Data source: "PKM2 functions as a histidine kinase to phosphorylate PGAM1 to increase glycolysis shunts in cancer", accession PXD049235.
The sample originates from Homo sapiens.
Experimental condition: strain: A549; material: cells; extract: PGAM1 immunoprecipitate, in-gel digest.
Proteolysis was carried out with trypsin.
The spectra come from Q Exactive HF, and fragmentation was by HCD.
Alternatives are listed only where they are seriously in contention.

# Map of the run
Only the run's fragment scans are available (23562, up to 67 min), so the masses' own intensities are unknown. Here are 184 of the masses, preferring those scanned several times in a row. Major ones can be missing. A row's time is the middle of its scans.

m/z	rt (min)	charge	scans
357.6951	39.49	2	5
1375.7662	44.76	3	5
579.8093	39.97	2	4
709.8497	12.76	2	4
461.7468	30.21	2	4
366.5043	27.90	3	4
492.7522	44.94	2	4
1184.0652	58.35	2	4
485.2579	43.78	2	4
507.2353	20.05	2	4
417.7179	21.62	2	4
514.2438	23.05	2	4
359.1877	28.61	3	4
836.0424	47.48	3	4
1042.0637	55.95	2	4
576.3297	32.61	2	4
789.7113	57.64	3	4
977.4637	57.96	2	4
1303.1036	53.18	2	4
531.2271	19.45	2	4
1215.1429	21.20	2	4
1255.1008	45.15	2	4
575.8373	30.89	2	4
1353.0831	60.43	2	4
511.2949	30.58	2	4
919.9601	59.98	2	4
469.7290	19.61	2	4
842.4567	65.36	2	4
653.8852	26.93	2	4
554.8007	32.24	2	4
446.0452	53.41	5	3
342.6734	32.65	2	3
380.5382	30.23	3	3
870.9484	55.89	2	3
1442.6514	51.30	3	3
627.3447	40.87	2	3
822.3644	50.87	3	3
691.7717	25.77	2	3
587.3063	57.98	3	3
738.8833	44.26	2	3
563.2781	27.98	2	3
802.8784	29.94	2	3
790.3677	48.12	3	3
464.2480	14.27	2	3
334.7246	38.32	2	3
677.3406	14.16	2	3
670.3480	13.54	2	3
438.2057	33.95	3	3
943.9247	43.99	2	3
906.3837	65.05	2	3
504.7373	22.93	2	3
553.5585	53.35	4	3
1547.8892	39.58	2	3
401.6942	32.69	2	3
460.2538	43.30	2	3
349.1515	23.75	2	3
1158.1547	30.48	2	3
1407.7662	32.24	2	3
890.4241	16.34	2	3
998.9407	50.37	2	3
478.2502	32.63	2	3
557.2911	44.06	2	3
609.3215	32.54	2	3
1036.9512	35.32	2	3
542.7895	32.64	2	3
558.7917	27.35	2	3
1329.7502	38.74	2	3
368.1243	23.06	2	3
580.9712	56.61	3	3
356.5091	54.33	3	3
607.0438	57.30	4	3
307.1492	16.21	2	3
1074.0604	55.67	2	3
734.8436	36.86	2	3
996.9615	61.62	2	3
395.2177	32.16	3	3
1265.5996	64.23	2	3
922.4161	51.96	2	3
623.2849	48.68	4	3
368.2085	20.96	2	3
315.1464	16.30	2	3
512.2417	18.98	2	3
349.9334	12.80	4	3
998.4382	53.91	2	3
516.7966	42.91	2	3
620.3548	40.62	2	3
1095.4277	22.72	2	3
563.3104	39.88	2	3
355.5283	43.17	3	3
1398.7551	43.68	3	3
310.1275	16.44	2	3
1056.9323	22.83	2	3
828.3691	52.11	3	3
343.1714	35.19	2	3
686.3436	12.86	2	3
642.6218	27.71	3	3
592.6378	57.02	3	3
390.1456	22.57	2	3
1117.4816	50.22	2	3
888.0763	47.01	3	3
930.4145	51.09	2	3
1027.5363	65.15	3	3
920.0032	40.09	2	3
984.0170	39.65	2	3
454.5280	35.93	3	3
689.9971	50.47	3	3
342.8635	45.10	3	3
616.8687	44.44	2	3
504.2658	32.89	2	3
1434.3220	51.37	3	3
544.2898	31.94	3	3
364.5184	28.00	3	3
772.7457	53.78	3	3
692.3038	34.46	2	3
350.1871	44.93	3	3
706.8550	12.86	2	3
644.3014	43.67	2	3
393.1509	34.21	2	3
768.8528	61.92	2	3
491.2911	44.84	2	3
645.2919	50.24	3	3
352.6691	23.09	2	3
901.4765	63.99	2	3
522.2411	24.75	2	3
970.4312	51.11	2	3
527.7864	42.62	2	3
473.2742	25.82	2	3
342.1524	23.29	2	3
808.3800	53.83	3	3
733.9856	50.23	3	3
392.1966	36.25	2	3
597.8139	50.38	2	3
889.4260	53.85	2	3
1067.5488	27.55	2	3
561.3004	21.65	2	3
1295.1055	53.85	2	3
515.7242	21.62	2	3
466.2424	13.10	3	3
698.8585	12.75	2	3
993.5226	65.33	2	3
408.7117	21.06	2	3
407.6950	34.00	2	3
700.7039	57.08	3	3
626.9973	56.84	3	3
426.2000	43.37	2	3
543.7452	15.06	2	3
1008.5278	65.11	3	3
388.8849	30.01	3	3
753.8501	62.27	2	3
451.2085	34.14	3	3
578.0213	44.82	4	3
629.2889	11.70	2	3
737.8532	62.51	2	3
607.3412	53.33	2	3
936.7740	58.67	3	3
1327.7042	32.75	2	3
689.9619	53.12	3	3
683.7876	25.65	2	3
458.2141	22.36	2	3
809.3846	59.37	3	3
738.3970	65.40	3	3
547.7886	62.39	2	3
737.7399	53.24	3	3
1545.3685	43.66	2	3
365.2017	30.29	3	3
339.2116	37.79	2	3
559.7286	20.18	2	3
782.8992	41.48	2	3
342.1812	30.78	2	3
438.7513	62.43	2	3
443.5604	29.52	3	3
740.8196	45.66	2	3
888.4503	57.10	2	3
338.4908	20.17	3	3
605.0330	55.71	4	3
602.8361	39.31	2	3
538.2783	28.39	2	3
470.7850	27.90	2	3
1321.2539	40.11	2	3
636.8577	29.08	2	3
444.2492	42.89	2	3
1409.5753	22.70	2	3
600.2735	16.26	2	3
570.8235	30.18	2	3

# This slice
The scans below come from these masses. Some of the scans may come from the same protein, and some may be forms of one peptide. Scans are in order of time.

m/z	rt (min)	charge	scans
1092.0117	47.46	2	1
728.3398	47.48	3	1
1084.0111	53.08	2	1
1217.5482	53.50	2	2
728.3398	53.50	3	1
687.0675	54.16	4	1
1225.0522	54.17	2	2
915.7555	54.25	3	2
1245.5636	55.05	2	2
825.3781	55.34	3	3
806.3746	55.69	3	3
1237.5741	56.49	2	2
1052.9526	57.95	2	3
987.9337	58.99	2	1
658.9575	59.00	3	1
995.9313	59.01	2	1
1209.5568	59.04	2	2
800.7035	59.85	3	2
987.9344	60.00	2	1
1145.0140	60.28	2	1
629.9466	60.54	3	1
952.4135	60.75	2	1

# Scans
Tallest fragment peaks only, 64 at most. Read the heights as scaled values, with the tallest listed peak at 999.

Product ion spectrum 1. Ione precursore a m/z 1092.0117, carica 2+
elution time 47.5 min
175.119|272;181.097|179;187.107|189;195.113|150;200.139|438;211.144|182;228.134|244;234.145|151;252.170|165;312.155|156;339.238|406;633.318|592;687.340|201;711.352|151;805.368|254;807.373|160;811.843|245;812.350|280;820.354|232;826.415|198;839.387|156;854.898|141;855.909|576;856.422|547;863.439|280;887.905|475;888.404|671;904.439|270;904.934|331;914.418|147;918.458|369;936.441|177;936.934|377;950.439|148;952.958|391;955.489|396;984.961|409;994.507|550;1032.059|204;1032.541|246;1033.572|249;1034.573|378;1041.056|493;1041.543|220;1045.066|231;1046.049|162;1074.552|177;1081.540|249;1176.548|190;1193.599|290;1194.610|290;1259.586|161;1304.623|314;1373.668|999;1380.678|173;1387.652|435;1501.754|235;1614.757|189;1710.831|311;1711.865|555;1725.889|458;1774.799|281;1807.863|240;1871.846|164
Likeliest peptide: DVPPPPM[Oxidation]EPDHPFYSNISK
Estimated confidence: 0.85
Competing matches: none
Ion assignments: y15^2+i (888.404); y15-CH4SO^2 (855.909); y15^2 (887.905); y17^2 (984.961); y8 (955.489); y17-CH4SO^2 (952.958); y16^2+i (936.934); y16-CH4SO^2+i (904.934); y11 (1304.623); y15 (1774.799); y16-CH4SO^2 (904.439); y16-CH4SO (1807.863); a2 (187.107); y16^2 (936.441); y9-H2O (1074.552); y16 (1871.846); b3 (312.155); y14^2 (839.387); y2 (234.145)

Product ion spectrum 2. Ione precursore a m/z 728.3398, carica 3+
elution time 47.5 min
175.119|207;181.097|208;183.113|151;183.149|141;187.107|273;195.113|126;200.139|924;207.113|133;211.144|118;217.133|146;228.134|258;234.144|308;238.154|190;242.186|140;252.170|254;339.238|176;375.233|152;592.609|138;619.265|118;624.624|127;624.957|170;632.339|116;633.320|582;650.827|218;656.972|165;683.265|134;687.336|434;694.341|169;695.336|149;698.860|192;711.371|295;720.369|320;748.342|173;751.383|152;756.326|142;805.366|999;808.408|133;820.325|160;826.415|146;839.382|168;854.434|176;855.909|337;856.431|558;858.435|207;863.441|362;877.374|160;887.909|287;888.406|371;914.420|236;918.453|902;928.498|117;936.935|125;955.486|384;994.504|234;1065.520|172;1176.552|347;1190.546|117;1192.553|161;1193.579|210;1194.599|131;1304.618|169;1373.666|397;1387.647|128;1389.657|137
Same neutral mass as scan 1, at another charge and at about the same time. Recurring here: scan 1's y2, y8, y11, y14^2 and y15^2.
Likeliest peptide: DVPPPPM[Oxidation]EPDHPFYSNISK
Estimated confidence: 0.85
Competing matches: none
Ion assignments: y8 (955.486); y15^2+i (888.406); y15-CH4SO^2 (855.909); y2 (234.144); y6 (711.371); y15^2 (887.909); a2 (187.107); y7 (858.435); y16^3+i (624.957); y6-NH3 (694.341); y11 (1304.618); y14^2 (839.382); y17^3 (656.972); y16^3 (624.624); y10-NH3 (1190.546)

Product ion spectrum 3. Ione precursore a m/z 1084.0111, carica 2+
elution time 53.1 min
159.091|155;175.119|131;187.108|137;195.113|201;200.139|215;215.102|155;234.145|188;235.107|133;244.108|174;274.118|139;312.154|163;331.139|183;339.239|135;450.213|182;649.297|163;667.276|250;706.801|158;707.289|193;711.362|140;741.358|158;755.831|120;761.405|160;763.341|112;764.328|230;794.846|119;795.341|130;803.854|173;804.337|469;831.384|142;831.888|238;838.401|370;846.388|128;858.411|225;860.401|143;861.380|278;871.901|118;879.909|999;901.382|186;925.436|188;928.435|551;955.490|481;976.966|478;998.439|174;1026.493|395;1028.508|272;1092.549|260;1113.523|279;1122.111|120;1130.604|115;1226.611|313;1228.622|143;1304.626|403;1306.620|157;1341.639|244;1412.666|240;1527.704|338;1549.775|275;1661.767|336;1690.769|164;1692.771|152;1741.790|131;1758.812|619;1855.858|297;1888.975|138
Compared with scan 2, the neutral mass is about 15.99 Da lighter. Shared peaks include scan 2's y2, y6, y8 and y11. Moved by the same mass, divided by the ion's charge: scan 2's y14^2 to 831.384, y15^2 to 879.909.
Likeliest peptide: DVPPPPMEPDHPFYSNISK
Estimated confidence: 0.99
Competing matches: none
Ion assignments: y15^2 (879.909); y15 (1758.812); y16^2 (928.435); y8 (955.490); y17^2 (976.966); y11 (1304.626); y18^2 (1026.493); y14 (1661.767); y16 (1855.858); y9 (1092.549); internal PPMEPD (667.276); y14^2+i (831.888); y2 (234.145); b3 (312.154); internal PPPPME (649.297); b2 (215.102); y14^2 (831.384); y6 (711.362); a2 (187.108); y15-NH3 (1741.790)

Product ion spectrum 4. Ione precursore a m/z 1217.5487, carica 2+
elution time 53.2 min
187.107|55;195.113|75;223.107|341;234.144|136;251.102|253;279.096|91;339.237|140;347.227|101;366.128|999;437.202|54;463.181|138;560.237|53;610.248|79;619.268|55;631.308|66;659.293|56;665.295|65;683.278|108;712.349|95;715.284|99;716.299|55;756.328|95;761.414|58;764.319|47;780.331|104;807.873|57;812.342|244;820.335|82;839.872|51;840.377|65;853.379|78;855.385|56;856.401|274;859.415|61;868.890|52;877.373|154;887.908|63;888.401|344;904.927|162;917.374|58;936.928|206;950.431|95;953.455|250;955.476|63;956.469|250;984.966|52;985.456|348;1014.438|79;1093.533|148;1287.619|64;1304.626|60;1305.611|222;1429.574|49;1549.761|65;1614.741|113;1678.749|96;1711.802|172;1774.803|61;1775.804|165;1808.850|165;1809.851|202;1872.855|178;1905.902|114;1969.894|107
Likeliest peptide: SYDVPPPPM[Oxidation]EPDHPFYSN[Deamidated]ISK
Estimated confidence: 0.90
Competing matches: none
Ion assignments: b3 (366.128); y17^2 (985.456); y15^2 (888.401); a2 (223.107); y15-CH4SO^2 (856.401); b2 (251.102); y17-CH4SO^2 (953.455); y8 (956.469); y11 (1305.611); y16^2 (936.928); y16-CH4SO+i (1809.851); y16 (1872.855); y15-CH4SO (1711.802); y15 (1775.804); y16-CH4SO (1808.850); y16-CH4SO^2 (904.927); y9 (1093.533); y2 (234.144); y17-CH4SO (1905.902); y14-CH4SO (1614.741); y17 (1969.894); y3 (347.227); y14 (1678.749); y6 (712.349); internal YD (279.096); internal PFYSN[Deamidated] (610.248); internal PP (195.113); a6 (631.308); internal PPPPM[Oxidation]E (665.295); y14^2+i (840.377); y7 (859.415); y14-CH4SO^2 (807.873); b6 (659.293); y14^2 (839.872)

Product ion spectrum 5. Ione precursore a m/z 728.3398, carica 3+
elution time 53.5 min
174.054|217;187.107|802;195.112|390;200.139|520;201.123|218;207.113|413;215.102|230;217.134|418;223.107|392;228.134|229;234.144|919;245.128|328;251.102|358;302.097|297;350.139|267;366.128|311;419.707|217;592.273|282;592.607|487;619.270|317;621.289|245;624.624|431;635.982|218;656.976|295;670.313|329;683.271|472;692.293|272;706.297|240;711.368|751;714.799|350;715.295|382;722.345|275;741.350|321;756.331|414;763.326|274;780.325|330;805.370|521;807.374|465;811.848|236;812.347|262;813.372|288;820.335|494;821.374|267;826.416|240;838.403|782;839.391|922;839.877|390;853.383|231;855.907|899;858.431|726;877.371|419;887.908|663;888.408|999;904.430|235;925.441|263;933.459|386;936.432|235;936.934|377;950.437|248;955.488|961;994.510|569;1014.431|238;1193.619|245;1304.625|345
Same precursor as scan 2, but 6 min later. Recurring here: scan 2's y2, y6, y7, y8, y11, y15^2, y16^3 and y17^3.
Likeliest peptide: DVPPPPM[Oxidation]EPDHPFYSNISK
Estimated confidence: 0.95
Competing matches: none
Ion assignments: y15^2+i (888.408); y8 (955.488); y2 (234.144); y15-CH4SO^2 (855.907); a2 (187.107); y6 (711.368); y7 (858.431); y15^2 (887.908); internal PPM[Oxidation]EPD (683.271); y16^3 (624.624); y16^2+i (936.934); y11 (1304.625); y17^3 (656.976); p-H2O^3 (722.345); y16^2 (936.432); y16-CH4SO^2 (904.430); b2 (215.102)

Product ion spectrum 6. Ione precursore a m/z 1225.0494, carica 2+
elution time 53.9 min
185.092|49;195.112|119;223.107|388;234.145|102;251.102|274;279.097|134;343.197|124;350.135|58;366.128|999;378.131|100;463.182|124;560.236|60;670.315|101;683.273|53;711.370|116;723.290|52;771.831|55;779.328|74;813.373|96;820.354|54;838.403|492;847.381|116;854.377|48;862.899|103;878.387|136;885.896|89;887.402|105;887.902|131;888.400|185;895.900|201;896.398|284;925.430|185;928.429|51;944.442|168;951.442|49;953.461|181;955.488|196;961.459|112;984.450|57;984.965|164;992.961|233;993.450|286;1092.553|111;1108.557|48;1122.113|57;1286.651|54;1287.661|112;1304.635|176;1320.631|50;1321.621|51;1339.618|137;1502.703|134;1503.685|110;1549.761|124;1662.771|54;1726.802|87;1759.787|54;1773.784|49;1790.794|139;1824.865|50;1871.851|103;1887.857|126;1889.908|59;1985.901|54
Relative to scan 3, this peptide measures about 282.08 Da heavier. Recurring here: that scan's y2, y6, y8, y9 and y11.
Likeliest peptide: SYDVPPPPM[Dioxidation]EPDHPFYSNISK
Estimated confidence: 0.85
Competing matches: none
Ion assignments: b3 (366.128); a2 (223.107); y15^2+i (896.398); b2 (251.102); y17^2 (992.961); y15^2 (895.900); y8 (955.488); y15-NH3^2+2i (888.400); y11 (1304.635); y16^2 (944.442); y15 (1790.794); internal YD (279.097); y15-NH3^2+i (887.902); y16 (1887.857); internal PP (195.112); y6 (711.370); y14^2 (847.381); y9 (1092.553); y15-NH3^2 (887.402); y2 (234.145); y17-NH3^2 (984.450); y15-NH3 (1773.784)

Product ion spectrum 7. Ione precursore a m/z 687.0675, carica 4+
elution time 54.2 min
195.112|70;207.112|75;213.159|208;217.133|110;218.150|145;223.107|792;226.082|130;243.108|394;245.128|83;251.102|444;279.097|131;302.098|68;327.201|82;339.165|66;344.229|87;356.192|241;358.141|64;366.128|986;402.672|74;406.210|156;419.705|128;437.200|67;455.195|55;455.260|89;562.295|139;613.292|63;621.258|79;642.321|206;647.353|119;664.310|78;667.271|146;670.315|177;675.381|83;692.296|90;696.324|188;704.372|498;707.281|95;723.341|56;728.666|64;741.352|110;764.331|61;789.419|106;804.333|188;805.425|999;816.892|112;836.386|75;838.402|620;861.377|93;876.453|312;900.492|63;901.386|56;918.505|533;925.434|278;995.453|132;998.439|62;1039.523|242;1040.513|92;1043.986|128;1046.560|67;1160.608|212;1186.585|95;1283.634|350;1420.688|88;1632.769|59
Against scan 6, the neutral mass is about 296.16 Da heavier. Shared peaks include scan 6's b2 and b3. Shifted by that mass, divided by the ion's charge: that scan's y14^2 to 995.453 (y16^2 here), y15^2 to 1043.986 (y17^2 here).
Likeliest peptide: SYDVPPPPMEPDHPFYSNISK[Carbamidomethyl]DR
Estimated confidence: 0.65
Competing matches: SYDVPPPPMEPDHPFYSNISKD[Carbamidomethyl]R - 0.05
Positional isomers that this scan does not fully resolve.
Ion assignments, assuming the first: b3 (366.128); a2 (223.107); b2 (251.102); y10 (1283.634); y7 (876.453); y8 (1039.523); y10^2 (642.321); y17^3 (696.324); internal PPMEPD (667.271); y4 (562.295); y16^2 (995.453); y17^2 (1043.986); y13^2 (816.892); y6 (789.419); internal PMEPDH (707.281); y9 (1186.585); y11 (1420.688); y5 (675.381); internal PME (358.141); y18^3 (728.666); y13 (1632.769); internal PPME (455.195)

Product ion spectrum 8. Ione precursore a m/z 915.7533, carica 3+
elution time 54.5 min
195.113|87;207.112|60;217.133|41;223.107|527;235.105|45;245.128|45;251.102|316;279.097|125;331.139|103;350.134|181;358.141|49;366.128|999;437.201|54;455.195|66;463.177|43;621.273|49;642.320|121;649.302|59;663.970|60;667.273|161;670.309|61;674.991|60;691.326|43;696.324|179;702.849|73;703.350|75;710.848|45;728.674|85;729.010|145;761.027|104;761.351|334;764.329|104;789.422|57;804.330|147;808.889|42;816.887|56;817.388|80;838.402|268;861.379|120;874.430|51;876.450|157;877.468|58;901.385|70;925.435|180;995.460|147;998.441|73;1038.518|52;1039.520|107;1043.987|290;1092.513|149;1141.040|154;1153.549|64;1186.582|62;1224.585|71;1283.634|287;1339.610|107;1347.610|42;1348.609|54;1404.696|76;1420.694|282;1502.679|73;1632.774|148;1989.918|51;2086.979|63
Relative to scan 6, the neutral mass is about 296.15 Da heavier. The peaks in common include that scan's b2 and b3. Moved by the same mass, divided by the ion's charge: that scan's y14^2 to 995.460 (y16^2 here), y15 to 2086.979 (y17 here), y15^2 to 1043.987 (y17^2 here), y17^2 to 1141.040 (y19^2 here).
Likeliest peptide: SYDVPPPPMEPDHPFYSNISK[Carbamidomethyl]DR
Estimated confidence: 0.60
Competing matches: SYDVPPPPMEPDHPFYSNISKD[Carbamidomethyl]R - 0.10
Positional isomers that this scan does not fully resolve.
Ion assignments, assuming the first: b3 (366.128); a2 (223.107); b2 (251.102); y17^2 (1043.987); y10 (1283.634); y11 (1420.694); internal PPMEPD (667.273); y7 (876.450); y19^2 (1141.040); y13 (1632.774); y16^2 (995.460); internal YD (279.097); y10^2 (642.320); y8 (1039.520); internal PP (195.113); y13^2+i (817.388); internal PPME (455.195); y17 (2086.979); y9 (1186.582); internal PPPPME (649.302); y6 (789.422); y13^2 (816.887); y16 (1989.918); internal PME (358.141); internal PF (245.128); y11^2 (710.848); internal PF-CO (217.133)

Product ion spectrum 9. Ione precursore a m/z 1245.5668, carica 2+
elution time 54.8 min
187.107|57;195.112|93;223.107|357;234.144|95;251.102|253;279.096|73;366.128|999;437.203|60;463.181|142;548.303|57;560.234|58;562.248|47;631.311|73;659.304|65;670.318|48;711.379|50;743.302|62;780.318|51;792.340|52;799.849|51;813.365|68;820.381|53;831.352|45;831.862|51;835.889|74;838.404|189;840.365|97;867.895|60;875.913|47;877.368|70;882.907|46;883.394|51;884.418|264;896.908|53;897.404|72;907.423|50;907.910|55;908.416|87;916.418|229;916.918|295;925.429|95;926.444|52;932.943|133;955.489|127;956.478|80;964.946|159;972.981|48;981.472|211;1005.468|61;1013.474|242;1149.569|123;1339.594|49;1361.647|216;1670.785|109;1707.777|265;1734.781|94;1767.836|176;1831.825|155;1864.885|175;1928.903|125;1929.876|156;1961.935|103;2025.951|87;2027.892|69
Relative to scan 4, this peptide measures about 56.04 Da heavier. The peaks in common include that scan's b2, b3, b6 and y2. Shifted by that mass, divided by the ion's charge: that scan's y9 to 1149.569, y11 to 1361.647, y14 to 1734.781, y14^2 to 867.895, y15 to 1831.825.
Likeliest peptide: SYDVPPPPM[Oxidation]EPDH[Carbamidomethyl]PFYSNISK
Estimated confidence: 0.85
Competing matches: none
Ion assignments: b3 (366.128); a2 (223.107); y15^2+i (916.918); y15-CH4SO^2 (884.418); b2 (251.102); y17^2 (1013.474); y15^2 (916.418); y11 (1361.647); y17-CH4SO^2 (981.472); y15-CH4SO (1767.836); y16-CH4SO (1864.885); y16^2 (964.946); y15 (1831.825); y16-CH4SO^2 (932.943); y8 (955.489); y16 (1928.903); y9 (1149.569); y14-CH4SO (1670.785); y17-CH4SO (1961.935); y2 (234.144); y14 (1734.781); internal PP (195.112); y17 (2025.951); y15-NH3^2+i (908.416); y14-CH4SO^2 (835.889); internal YD (279.096); a6 (631.311); b6 (659.304); y14^2 (867.895); y5 (548.303); y15-NH3^2 (907.910); y15-H2O^2 (907.423); b5 (562.248)

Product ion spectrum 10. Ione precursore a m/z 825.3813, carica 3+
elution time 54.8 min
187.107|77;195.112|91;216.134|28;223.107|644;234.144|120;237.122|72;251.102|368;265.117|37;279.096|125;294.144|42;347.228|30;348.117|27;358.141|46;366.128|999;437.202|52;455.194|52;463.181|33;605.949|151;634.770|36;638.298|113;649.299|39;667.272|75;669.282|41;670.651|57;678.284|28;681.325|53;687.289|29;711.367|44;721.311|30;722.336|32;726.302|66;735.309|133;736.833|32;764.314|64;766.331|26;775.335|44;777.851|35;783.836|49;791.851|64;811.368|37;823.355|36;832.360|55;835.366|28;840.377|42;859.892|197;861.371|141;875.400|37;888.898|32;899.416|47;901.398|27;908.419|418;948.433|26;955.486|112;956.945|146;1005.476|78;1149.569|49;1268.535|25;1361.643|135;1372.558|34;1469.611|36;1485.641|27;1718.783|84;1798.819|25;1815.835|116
Compared with scan 9, this peptide measures about 16.00 Da lighter. The peaks in common include that scan's b2, b3, y2, y8, y9 and y11. Moved by the same mass, divided by the ion's charge: that scan's y14 to 1718.783, y14^2 to 859.892, y15 to 1815.835, y15^2 to 908.419, y16^2 to 956.945.
Likeliest peptide: SYDVPPPPMEPDH[Carbamidomethyl]PFYSNISK
Estimated confidence: 0.90
Competing matches: none
Ion assignments: b3 (366.128); a2 (223.107); y15^2 (908.419); b2 (251.102); y14^2 (859.892); y16^2 (956.945); y11 (1361.643); internal YD (279.096); y2 (234.144); y15 (1815.835); y8 (955.486); internal PP (195.112); y14 (1718.783); y17^2 (1005.476); internal PPMEPD (667.272); y11^2 (681.325); internal PPME (455.194); y9 (1149.569); y15-H2O^2 (899.416); internal PME (358.141); y6 (711.367); internal PPPPME (649.299); y13^2 (811.368); y3 (347.228); y2-H2O (216.134); b3-H2O (348.117); y16-NH3^2 (948.433); y15-NH3 (1798.819)

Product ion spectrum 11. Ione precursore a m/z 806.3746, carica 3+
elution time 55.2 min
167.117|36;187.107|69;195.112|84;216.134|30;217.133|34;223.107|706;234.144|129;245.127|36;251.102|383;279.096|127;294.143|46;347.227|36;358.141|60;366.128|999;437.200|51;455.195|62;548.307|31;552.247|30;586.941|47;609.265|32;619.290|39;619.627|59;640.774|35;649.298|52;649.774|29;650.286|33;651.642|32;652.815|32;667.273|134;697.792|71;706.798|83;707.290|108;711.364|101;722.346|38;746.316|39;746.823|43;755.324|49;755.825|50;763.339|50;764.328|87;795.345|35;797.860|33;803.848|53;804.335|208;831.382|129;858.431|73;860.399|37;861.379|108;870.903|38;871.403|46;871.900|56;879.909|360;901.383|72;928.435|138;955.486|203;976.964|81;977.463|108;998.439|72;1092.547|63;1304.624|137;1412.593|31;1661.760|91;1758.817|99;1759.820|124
Against scan 10, the neutral mass is about 57.02 Da lighter. The peaks in common include that scan's b2, b3, y2, y3, y6 and y8. Moved by the same mass, divided by the ion's charge: scan 10's y9 to 1092.547, y11 to 1304.624, y11^2 to 652.815, y14 to 1661.760, y14^2 to 831.382.
Likeliest peptide: SYDVPPPPMEPDHPFYSNISK
Estimated confidence: 0.99
Competing matches: none
Ion assignments: b3 (366.128); a2 (223.107); b2 (251.102); y15^2 (879.909); y8 (955.486); y16^2 (928.435); y11 (1304.624); internal PPMEPD (667.273); y14^2 (831.382); y2 (234.144); internal YD (279.096); y15+i (1759.820); y17^2+i (977.463); y6 (711.364); y15 (1758.817); y14 (1661.760); internal PP (195.112); y17^2 (976.964); y7 (858.431); y9 (1092.547); internal PPME (455.195); internal PME (358.141); y15-NH3^2+i (871.900); internal PPPPME (649.298); y15-NH3^2 (871.403); internal PFYSNI (722.346); y15-H2O^2 (870.903); internal PP-CO (167.117); y3 (347.227); internal PF (245.127); internal PF-CO (217.133); y11^2 (652.815); internal PFYSN (609.265); y5 (548.307); internal PPPME (552.247); y2-H2O (216.134)

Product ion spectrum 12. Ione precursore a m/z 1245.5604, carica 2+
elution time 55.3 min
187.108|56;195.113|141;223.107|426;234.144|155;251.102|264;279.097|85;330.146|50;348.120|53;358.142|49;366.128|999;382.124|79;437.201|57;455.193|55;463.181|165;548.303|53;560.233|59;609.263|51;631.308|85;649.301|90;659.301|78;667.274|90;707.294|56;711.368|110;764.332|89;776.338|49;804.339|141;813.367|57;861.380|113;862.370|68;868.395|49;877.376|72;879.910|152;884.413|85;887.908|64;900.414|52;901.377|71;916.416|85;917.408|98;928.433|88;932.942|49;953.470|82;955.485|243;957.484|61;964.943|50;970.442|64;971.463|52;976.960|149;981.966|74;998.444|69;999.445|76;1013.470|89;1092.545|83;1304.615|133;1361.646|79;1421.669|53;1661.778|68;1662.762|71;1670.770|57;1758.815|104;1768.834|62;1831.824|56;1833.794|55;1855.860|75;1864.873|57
Likeliest peptide: no reliable match

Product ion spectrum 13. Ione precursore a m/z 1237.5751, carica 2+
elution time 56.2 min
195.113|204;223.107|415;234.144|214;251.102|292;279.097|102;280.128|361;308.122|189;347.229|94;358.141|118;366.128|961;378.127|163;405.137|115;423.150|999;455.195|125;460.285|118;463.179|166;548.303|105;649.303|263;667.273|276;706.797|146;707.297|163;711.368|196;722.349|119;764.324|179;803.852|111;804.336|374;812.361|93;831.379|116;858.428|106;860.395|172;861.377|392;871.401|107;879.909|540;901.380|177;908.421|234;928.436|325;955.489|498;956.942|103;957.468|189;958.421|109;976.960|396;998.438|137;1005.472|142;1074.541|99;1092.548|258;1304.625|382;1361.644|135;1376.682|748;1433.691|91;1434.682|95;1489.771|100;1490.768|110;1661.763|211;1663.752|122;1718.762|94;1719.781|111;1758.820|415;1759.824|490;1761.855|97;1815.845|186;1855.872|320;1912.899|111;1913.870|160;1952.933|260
The same neutral mass as scan 10, at another charge. A modification may sit on another residue here, which would move the fragments between the two sites. Recurring here: that scan's y2, y3, y6 and y8.
Likeliest peptide: [Carbamidomethyl]-SYDVPPPPMEPDHPFYSNISK
Estimated confidence: 0.55
Competing matches: SYD[Carbamidomethyl]VPPPPMEPDHPFYSNISK - 0.15
Positional isomers that this scan does not fully resolve.
Ion assignments, assuming the first: b3 (423.150); y15^2 (879.909); y8 (955.489); y15+i (1759.824); internal YS-CO (223.107); y15 (1758.820); y17^2 (976.960); y11 (1304.625); a2 (280.128); y16^2 (928.436); y16 (1855.872); internal YS (251.102); internal PPMEPD (667.273); internal PPPPME (649.303); y17 (1952.933); y9 (1092.548); y2 (234.144); y14 (1661.763); internal PP (195.113); y6 (711.368); b2 (308.122); b17-H2O^2 (998.438); internal PPME (455.195); internal PFYSNI (722.349); internal PME (358.141); y14^2 (831.379); b3-H2O (405.137); y15-NH3^2 (871.401); y7 (858.428); y5 (548.303); internal YD (279.097); y9-H2O (1074.541); y3 (347.229)

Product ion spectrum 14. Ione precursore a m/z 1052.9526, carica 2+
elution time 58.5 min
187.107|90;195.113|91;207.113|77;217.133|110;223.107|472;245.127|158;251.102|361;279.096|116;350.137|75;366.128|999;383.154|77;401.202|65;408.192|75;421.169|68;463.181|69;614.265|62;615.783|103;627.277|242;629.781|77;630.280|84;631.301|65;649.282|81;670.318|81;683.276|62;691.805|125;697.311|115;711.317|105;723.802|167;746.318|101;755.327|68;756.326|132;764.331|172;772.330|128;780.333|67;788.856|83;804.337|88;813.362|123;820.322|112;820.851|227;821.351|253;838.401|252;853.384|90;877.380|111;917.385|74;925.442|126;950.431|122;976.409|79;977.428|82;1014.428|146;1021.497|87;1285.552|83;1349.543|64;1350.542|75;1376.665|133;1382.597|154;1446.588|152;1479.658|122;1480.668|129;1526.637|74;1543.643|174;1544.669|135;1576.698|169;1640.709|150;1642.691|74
Relative to scan 9, the neutral mass is about 385.23 Da lighter. The peaks in common include that scan's b2 and b3. Shifted by that mass, divided by the ion's charge: that scan's y9 to 764.331 (y6 here), y11 to 976.409 (y8 here), y14 to 1349.543 (y11 here), y15 to 1446.588 (y12 here), y15^2 to 723.802 (y12^2 here).
Likeliest peptide: SYDVPPPPM[Oxidation]EPDHPFYSN
Estimated confidence: 0.95
Competing matches: none
Ion assignments: b3 (366.128); a2 (223.107); b2 (251.102); y14^2+i (821.351); y5 (627.277); y14^2 (820.851); y13 (1543.643); y6 (764.331); y14-CH4SO (1576.698); y12^2 (723.802); internal PF (245.127); y12-CH4SO (1382.597); y12 (1446.588); y14 (1640.709); y13-CH4SO+i (1480.668); y13^2 (772.330); y12-CH4SO^2 (691.805); y13-CH4SO (1479.658); internal YD (279.096); internal PF-CO (217.133); y6-H2O (746.318); internal PP (195.113); y11-CH4SO (1285.552); y14-CH4SO^2 (788.856); y8 (976.409); y3 (383.154); internal PFY (408.192); y11+i (1350.542); y13-NH3 (1526.637); y11 (1349.543)

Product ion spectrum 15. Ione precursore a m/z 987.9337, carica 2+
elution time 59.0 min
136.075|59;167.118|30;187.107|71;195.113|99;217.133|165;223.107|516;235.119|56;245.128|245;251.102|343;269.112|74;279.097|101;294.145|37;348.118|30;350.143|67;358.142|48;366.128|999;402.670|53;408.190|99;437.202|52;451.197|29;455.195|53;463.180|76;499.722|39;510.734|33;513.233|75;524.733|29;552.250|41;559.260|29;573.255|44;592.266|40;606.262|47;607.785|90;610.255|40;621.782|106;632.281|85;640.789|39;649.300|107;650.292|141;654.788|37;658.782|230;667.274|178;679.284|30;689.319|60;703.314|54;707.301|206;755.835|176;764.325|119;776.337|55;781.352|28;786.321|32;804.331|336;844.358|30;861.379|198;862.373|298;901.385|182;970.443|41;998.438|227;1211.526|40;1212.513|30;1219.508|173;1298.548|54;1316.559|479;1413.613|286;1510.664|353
Against scan 11, this peptide measures about 442.25 Da lighter. Shared peaks include that scan's b2 and b3. Moved by the same mass: that scan's y6 to 269.112 (y2 here), y8 to 513.233 (y4 here), y9 to 650.292 (y5 here), y11 to 862.373 (y7 here), y14 to 1219.508 (y10 here).
Likeliest peptide: SYDVPPPPMEPDHPFYS
Estimated confidence: 0.99
Competing matches: none
Ion assignments: b3 (366.128); a2 (223.107); y11 (1316.559); y13 (1510.664); b2 (251.102); y7 (862.373); y12 (1413.613); internal PF (245.128); y11^2 (658.782); internal PPMEPD (667.274); y13^2 (755.835); y10 (1219.508); internal PF-CO (217.133); y5 (650.292); internal PPPPME (649.300); internal YD (279.097); internal PFY (408.190); internal PP (195.113); y5-H2O (632.281); y4 (513.233); y2 (269.112); internal PDH (350.143); imm(Y) (136.075); internal HP (235.119); y11-H2O (1298.548); internal PPME (455.195); internal PME (358.142); internal PPPME (552.250); y10^2 (610.255); b3-H2O (348.118); y7-H2O (844.358); internal PP-CO (167.118)

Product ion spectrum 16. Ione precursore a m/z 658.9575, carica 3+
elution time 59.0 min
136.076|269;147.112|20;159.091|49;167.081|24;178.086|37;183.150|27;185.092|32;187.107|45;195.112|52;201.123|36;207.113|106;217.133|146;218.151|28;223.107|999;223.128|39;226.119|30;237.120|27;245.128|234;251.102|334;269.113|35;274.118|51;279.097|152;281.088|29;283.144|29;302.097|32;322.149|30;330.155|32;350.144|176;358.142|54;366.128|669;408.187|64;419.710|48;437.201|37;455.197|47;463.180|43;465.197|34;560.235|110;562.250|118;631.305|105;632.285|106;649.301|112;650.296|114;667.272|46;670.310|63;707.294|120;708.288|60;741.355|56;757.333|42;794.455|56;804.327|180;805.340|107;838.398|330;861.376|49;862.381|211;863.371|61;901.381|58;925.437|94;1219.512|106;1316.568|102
Same neutral mass as scan 15, at another charge and at about the same time. Recurring here: scan 15's b2, b3, y2, y5, y7, y10 and y11.
Likeliest peptide: SYDVPPPPMEPDHPFYS
Estimated confidence: 0.99
Competing matches: none
Ion assignments: a2 (223.107); b3 (366.128); b2 (251.102); imm(Y) (136.076); internal PF (245.128); y7 (862.381); internal PDH (350.144); internal YD (279.097); internal PF-CO (217.133); b5 (562.250); y5 (650.296); internal PPPPME (649.301); y5-H2O (632.285); y10 (1219.512); y11 (1316.568); internal PME (358.142); internal PP (195.112); internal PPME (455.197); internal PPMEPD (667.272); internal PDHPFY (757.333); a4 (437.201); y2 (269.113); b4 (465.197)

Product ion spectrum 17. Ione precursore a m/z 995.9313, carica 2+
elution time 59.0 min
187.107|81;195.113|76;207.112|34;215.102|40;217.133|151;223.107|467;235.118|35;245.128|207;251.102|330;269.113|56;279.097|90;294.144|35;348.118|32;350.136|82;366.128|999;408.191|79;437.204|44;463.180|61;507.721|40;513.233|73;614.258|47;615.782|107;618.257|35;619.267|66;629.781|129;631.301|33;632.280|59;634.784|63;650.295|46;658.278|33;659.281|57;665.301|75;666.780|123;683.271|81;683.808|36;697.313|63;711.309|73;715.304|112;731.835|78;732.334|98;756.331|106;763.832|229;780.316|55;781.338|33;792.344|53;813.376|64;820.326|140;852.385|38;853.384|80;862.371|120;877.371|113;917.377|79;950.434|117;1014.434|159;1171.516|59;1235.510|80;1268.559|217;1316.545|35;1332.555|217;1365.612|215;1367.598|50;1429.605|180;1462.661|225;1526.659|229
Against scan 15, this peptide measures about 16.00 Da heavier. Recurring here: scan 15's b2, b3, y2, y4, y5 and y7. Moved by the same mass, divided by the ion's charge: that scan's y10 to 1235.510, y10^2 to 618.257, y11 to 1332.555, y11^2 to 666.780, y12 to 1429.605.
Likeliest peptide: SYDVPPPPM[Oxidation]EPDHPFYS
Estimated confidence: 0.95
Competing matches: none
Ion assignments: b3 (366.128); a2 (223.107); b2 (251.102); y13 (1526.659); y13^2 (763.832); y13-CH4SO (1462.661); y11-CH4SO (1268.559); y11 (1332.555); y12-CH4SO (1365.612); internal PF (245.128); y12 (1429.605); internal PF-CO (217.133); y11^2 (666.780); y7 (862.371); y12^2 (715.304); y13-CH4SO^2+i (732.334); internal YD (279.097); internal PPM[Oxidation]EPD (683.271); internal DV-CO (187.107); y10 (1235.510); internal PFY (408.191); y13-CH4SO^2 (731.835); internal PP (195.113); y4 (513.233); y11-CH4SO^2 (634.784); y5-H2O (632.280); y2 (269.113); y5 (650.295); internal DV (215.102); y10^2 (618.257); internal HP (235.118); b3-H2O (348.118)

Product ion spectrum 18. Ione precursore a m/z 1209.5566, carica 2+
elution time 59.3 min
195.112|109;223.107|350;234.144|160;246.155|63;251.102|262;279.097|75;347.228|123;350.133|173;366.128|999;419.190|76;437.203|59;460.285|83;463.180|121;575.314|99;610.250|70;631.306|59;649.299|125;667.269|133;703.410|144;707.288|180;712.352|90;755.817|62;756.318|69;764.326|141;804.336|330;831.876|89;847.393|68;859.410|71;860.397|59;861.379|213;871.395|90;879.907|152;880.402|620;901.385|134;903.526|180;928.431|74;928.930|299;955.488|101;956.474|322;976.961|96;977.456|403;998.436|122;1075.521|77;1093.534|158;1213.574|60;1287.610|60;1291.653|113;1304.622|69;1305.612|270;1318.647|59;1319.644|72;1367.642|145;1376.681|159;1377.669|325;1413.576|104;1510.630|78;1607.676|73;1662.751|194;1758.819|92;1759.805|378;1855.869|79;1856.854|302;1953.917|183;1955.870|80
Against scan 11, this peptide measures about 1.00 Da heavier. Shared peaks include scan 11's b2, b3, y2 and y3. Moved by the same mass: that scan's y6 to 712.352, y7 to 859.410, y8 to 956.474, y9 to 1093.534, y11 to 1305.612.
Likeliest peptide: SYDVPPPPMEPDHPFYSN[Deamidated]ISK
Estimated confidence: 0.95
Competing matches: none
Ion assignments: b3 (366.128); y15^2 (880.402); y17^2 (977.456); y15 (1759.805); a2 (223.107); y8 (956.474); y16 (1856.854); y16^2 (928.930); y11 (1305.612); b2 (251.102); y14 (1662.751); y17 (1953.917); y2 (234.144); y9 (1093.534); internal PPPPME (649.299); y3 (347.228); internal PP (195.112); y6 (712.352); y15-H2O^2 (871.395); y14^2 (831.876); y9-H2O (1075.521); internal YD (279.097); y7 (859.410); internal PFYSN[Deamidated] (610.250); y11-H2O (1287.610)

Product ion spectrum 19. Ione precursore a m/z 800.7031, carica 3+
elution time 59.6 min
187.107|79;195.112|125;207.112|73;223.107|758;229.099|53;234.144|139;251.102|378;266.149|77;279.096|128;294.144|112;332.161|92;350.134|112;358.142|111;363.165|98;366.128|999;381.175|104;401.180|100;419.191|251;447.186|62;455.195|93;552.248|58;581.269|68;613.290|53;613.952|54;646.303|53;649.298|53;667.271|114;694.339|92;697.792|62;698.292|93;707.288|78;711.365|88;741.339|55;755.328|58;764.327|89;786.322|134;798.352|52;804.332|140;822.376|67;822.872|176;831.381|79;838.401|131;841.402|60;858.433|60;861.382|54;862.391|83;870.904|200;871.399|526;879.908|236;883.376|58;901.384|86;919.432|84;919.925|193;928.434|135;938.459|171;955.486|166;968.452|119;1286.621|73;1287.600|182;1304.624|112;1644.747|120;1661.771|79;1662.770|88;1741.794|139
Likeliest peptide: unidentified

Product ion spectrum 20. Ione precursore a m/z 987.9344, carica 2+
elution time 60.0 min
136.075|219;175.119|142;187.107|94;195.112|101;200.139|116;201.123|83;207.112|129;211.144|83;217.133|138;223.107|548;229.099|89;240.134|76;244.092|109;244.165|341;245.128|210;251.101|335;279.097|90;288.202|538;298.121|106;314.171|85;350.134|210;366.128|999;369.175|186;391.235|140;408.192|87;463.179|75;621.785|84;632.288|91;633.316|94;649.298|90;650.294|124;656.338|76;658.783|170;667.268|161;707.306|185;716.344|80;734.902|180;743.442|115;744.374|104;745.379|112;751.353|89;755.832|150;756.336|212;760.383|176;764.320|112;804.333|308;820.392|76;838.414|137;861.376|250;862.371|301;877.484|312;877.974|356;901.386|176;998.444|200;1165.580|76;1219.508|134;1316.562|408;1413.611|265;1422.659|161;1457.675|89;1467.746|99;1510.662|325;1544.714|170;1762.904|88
The same precursor as scan 15. Shared peaks include that scan's y5, y7, y10, y11, y11^2, y12, y13 and y13^2.
Likeliest peptide: SYDVPPPPMEPDHPFYS
Estimated confidence: 0.99
Competing matches: none
Ion assignments: b3 (366.128); a2 (223.107); y11 (1316.562); b2 (251.101); y13 (1510.662); y7 (862.371); y12 (1413.611); imm(Y) (136.075); y13^2+i (756.336); y12^2 (707.306); y11^2 (658.783); y13^2 (755.832); internal VPPP (391.235); y10 (1219.508); y5 (650.294); y5-H2O (632.288); internal PPPPME (649.298); internal PFY (408.192)

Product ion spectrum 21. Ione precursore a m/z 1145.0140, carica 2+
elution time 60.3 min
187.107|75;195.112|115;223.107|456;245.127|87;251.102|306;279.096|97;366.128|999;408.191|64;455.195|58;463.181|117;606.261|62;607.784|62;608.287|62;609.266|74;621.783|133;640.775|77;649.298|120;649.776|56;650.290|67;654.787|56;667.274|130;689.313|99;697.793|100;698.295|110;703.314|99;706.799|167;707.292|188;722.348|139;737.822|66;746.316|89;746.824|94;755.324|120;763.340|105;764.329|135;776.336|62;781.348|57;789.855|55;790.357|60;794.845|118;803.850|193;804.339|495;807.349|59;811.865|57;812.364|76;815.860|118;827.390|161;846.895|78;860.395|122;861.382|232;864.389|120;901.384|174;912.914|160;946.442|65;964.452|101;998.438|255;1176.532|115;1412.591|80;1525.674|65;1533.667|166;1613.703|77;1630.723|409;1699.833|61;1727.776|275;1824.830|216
Compared with scan 11, the neutral mass is about 128.09 Da lighter. Recurring here: that scan's b2 and b3. Moved by the same mass: that scan's y8 to 827.390 (y7 here), y9 to 964.452 (y8 here), y11 to 1176.532 (y10 here), y14 to 1533.667 (y13 here), y15 to 1630.723 (y14 here).
Likeliest peptide: SYDVPPPPMEPDHPFYSNIS
Estimated confidence: 0.90
Competing matches: none
Ion assignments: b3 (366.128); a2 (223.107); y14 (1630.723); b2 (251.102); y15 (1727.776); y16 (1824.830); y13 (1533.667); y7 (827.390); y16^2 (912.914); internal PFYSNI (722.348); internal PPMEPD (667.274); internal PPPPME (649.298); y15^2 (864.389); y14^2 (815.860); internal PP (195.112); y10 (1176.532); y8 (964.452); internal YD (279.096); internal PF (245.127); y14-NH3 (1613.703); internal PFYSN (609.266); y8-H2O (946.442); internal PFY (408.191); y14-NH3^2 (807.349); internal PPME (455.195)

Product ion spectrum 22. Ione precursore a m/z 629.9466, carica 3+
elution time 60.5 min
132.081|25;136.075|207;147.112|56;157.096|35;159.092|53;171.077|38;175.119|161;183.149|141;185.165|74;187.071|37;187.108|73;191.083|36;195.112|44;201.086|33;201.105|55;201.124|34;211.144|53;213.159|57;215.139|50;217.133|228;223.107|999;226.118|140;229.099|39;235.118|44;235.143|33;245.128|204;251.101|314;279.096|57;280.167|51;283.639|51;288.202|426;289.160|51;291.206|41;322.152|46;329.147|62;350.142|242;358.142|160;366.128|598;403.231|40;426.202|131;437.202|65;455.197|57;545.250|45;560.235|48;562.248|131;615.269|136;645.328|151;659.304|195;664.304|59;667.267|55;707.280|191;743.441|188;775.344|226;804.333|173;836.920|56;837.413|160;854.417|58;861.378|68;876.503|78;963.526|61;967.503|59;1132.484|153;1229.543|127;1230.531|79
Compared with scan 16, this peptide measures about 87.03 Da lighter. Shared peaks include that scan's b2, b3 and b5. Moved by the same mass: that scan's y7 to 775.344 (y6 here), y10 to 1132.484 (y9 here), y11 to 1229.543 (y10 here).
Likeliest peptide: SYDVPPPPMEPDHPFY
Estimated confidence: 0.99
Competing matches: none
Ion assignments: a2 (223.107); b3 (366.128); b2 (251.101); internal PF-CO (217.133); y6 (775.344); imm(Y) (136.075); internal PF (245.128); b6 (659.304); internal PMEPDH (707.280); internal PME (358.142); y9 (1132.484); y10^2 (615.269); y3 (426.202); b5 (562.248); y10 (1229.543); y2 (329.147); internal PPME (455.197); internal YD (279.096); internal PM-CO (201.105); y4-H2O (545.250); internal HP (235.118); internal PP (195.112); internal PM (229.099)

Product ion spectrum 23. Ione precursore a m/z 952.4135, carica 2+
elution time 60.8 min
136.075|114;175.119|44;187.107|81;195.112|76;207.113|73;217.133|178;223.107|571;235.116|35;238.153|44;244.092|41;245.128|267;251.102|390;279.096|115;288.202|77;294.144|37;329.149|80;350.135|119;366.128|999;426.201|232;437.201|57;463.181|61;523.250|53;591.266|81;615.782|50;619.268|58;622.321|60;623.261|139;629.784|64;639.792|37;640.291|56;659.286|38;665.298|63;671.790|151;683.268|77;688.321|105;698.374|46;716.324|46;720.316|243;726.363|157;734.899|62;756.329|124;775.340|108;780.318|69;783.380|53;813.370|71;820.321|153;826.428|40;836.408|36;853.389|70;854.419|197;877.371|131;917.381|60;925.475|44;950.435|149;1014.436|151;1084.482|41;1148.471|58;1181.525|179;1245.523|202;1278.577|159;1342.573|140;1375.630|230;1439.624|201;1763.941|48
Against scan 22, this peptide measures about 15.99 Da heavier. Shared peaks include scan 22's b2, b3, y2, y3 and y6. Shifted by that mass, divided by the ion's charge: scan 22's y9 to 1148.471, y10 to 1245.523, y10^2 to 623.261.
Likeliest peptide: SYDVPPPPM[Oxidation]EPDHPFY
Estimated confidence: 0.95
Competing matches: none
Ion assignments: b3 (366.128); a2 (223.107); b2 (251.102); internal PF (245.128); y12^2 (720.316); y3 (426.201); y12-CH4SO (1375.630); y10 (1245.523); y12 (1439.624); y10-CH4SO (1181.525); internal PF-CO (217.133); y11-CH4SO (1278.577); y11^2 (671.790); y11 (1342.573); y10^2 (623.261); internal YD (279.096); imm(Y) (136.075); y6 (775.340); y12-CH4SO^2 (688.321); y10-CH4SO^2 (591.266); y2 (329.149); internal PPM[Oxidation]EPD (683.268); internal PP (195.112); internal PPPPM[Oxidation]E (665.298); y9 (1148.471); y11-CH4SO^2+i (640.291); y11-CH4SO^2 (639.792); internal HP (235.116)

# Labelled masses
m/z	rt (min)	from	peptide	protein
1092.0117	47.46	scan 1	DVPPPPM[Oxidation]EPDHPFYSNISK	PGAM1 (or a close relative)
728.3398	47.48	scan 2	DVPPPPM[Oxidation]EPDHPFYSNISK	PGAM1 (or a close relative)
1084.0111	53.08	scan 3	DVPPPPMEPDHPFYSNISK	PGAM1 (or a close relative)
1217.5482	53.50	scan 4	SYDVPPPPM[Oxidation]EPDHPFYSN[Deamidated]ISK	PGAM1 (or a close relative)
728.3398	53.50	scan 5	DVPPPPM[Oxidation]EPDHPFYSNISK	PGAM1 (or a close relative)
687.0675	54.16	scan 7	SYDVPPPPMEPDHPFYSNISK[Carbamidomethyl]DR (uncertain)	PGAM1 (or a close relative), if the peptide is right
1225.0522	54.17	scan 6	SYDVPPPPM[Dioxidation]EPDHPFYSNISK	PGAM1 (or a close relative)
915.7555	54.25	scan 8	SYDVPPPPMEPDHPFYSNISK[Carbamidomethyl]DR (uncertain)	PGAM1 (or a close relative), if the peptide is right
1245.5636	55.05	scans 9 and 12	SYDVPPPPM[Oxidation]EPDH[Carbamidomethyl]PFYSNISK	PGAM1 (or a close relative)
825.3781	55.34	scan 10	SYDVPPPPMEPDH[Carbamidomethyl]PFYSNISK	PGAM1 (or a close relative)
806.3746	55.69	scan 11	SYDVPPPPMEPDHPFYSNISK	PGAM1 (or a close relative)
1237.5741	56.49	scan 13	[Carbamidomethyl]-SYDVPPPPMEPDHPFYSNISK (uncertain)	PGAM1 (or a close relative), if the peptide is right
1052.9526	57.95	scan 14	SYDVPPPPM[Oxidation]EPDHPFYSN	PGAM1 (or a close relative)
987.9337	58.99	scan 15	SYDVPPPPMEPDHPFYS	PGAM1 (or a close relative)
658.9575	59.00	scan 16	SYDVPPPPMEPDHPFYS	PGAM1 (or a close relative)
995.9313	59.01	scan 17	SYDVPPPPM[Oxidation]EPDHPFYS	PGAM1 (or a close relative)
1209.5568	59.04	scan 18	SYDVPPPPMEPDHPFYSN[Deamidated]ISK	PGAM1 (or a close relative)
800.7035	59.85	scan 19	not assigned	-
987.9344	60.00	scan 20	SYDVPPPPMEPDHPFYS	PGAM1 (or a close relative)
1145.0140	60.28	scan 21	SYDVPPPPMEPDHPFYSNIS	PGAM1 (or a close relative)
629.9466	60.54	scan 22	SYDVPPPPMEPDHPFY	PGAM1 (or a close relative)
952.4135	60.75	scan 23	SYDVPPPPM[Oxidation]EPDHPFY	PGAM1 (or a close relative)

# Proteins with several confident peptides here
- Scans 1, 2, 3, 4, 5, 6, 9, 10, 11, 14, 15, 16, 17, 18, 20, 21, 22 and 23: 6 peptides of Phosphoglycerate mutase 1 (PGAM1, P18669). These scans cover residues 118-138 of its 254 residues. Each could also come from a close relative. Scans 7, 8 and 13 may belong here too.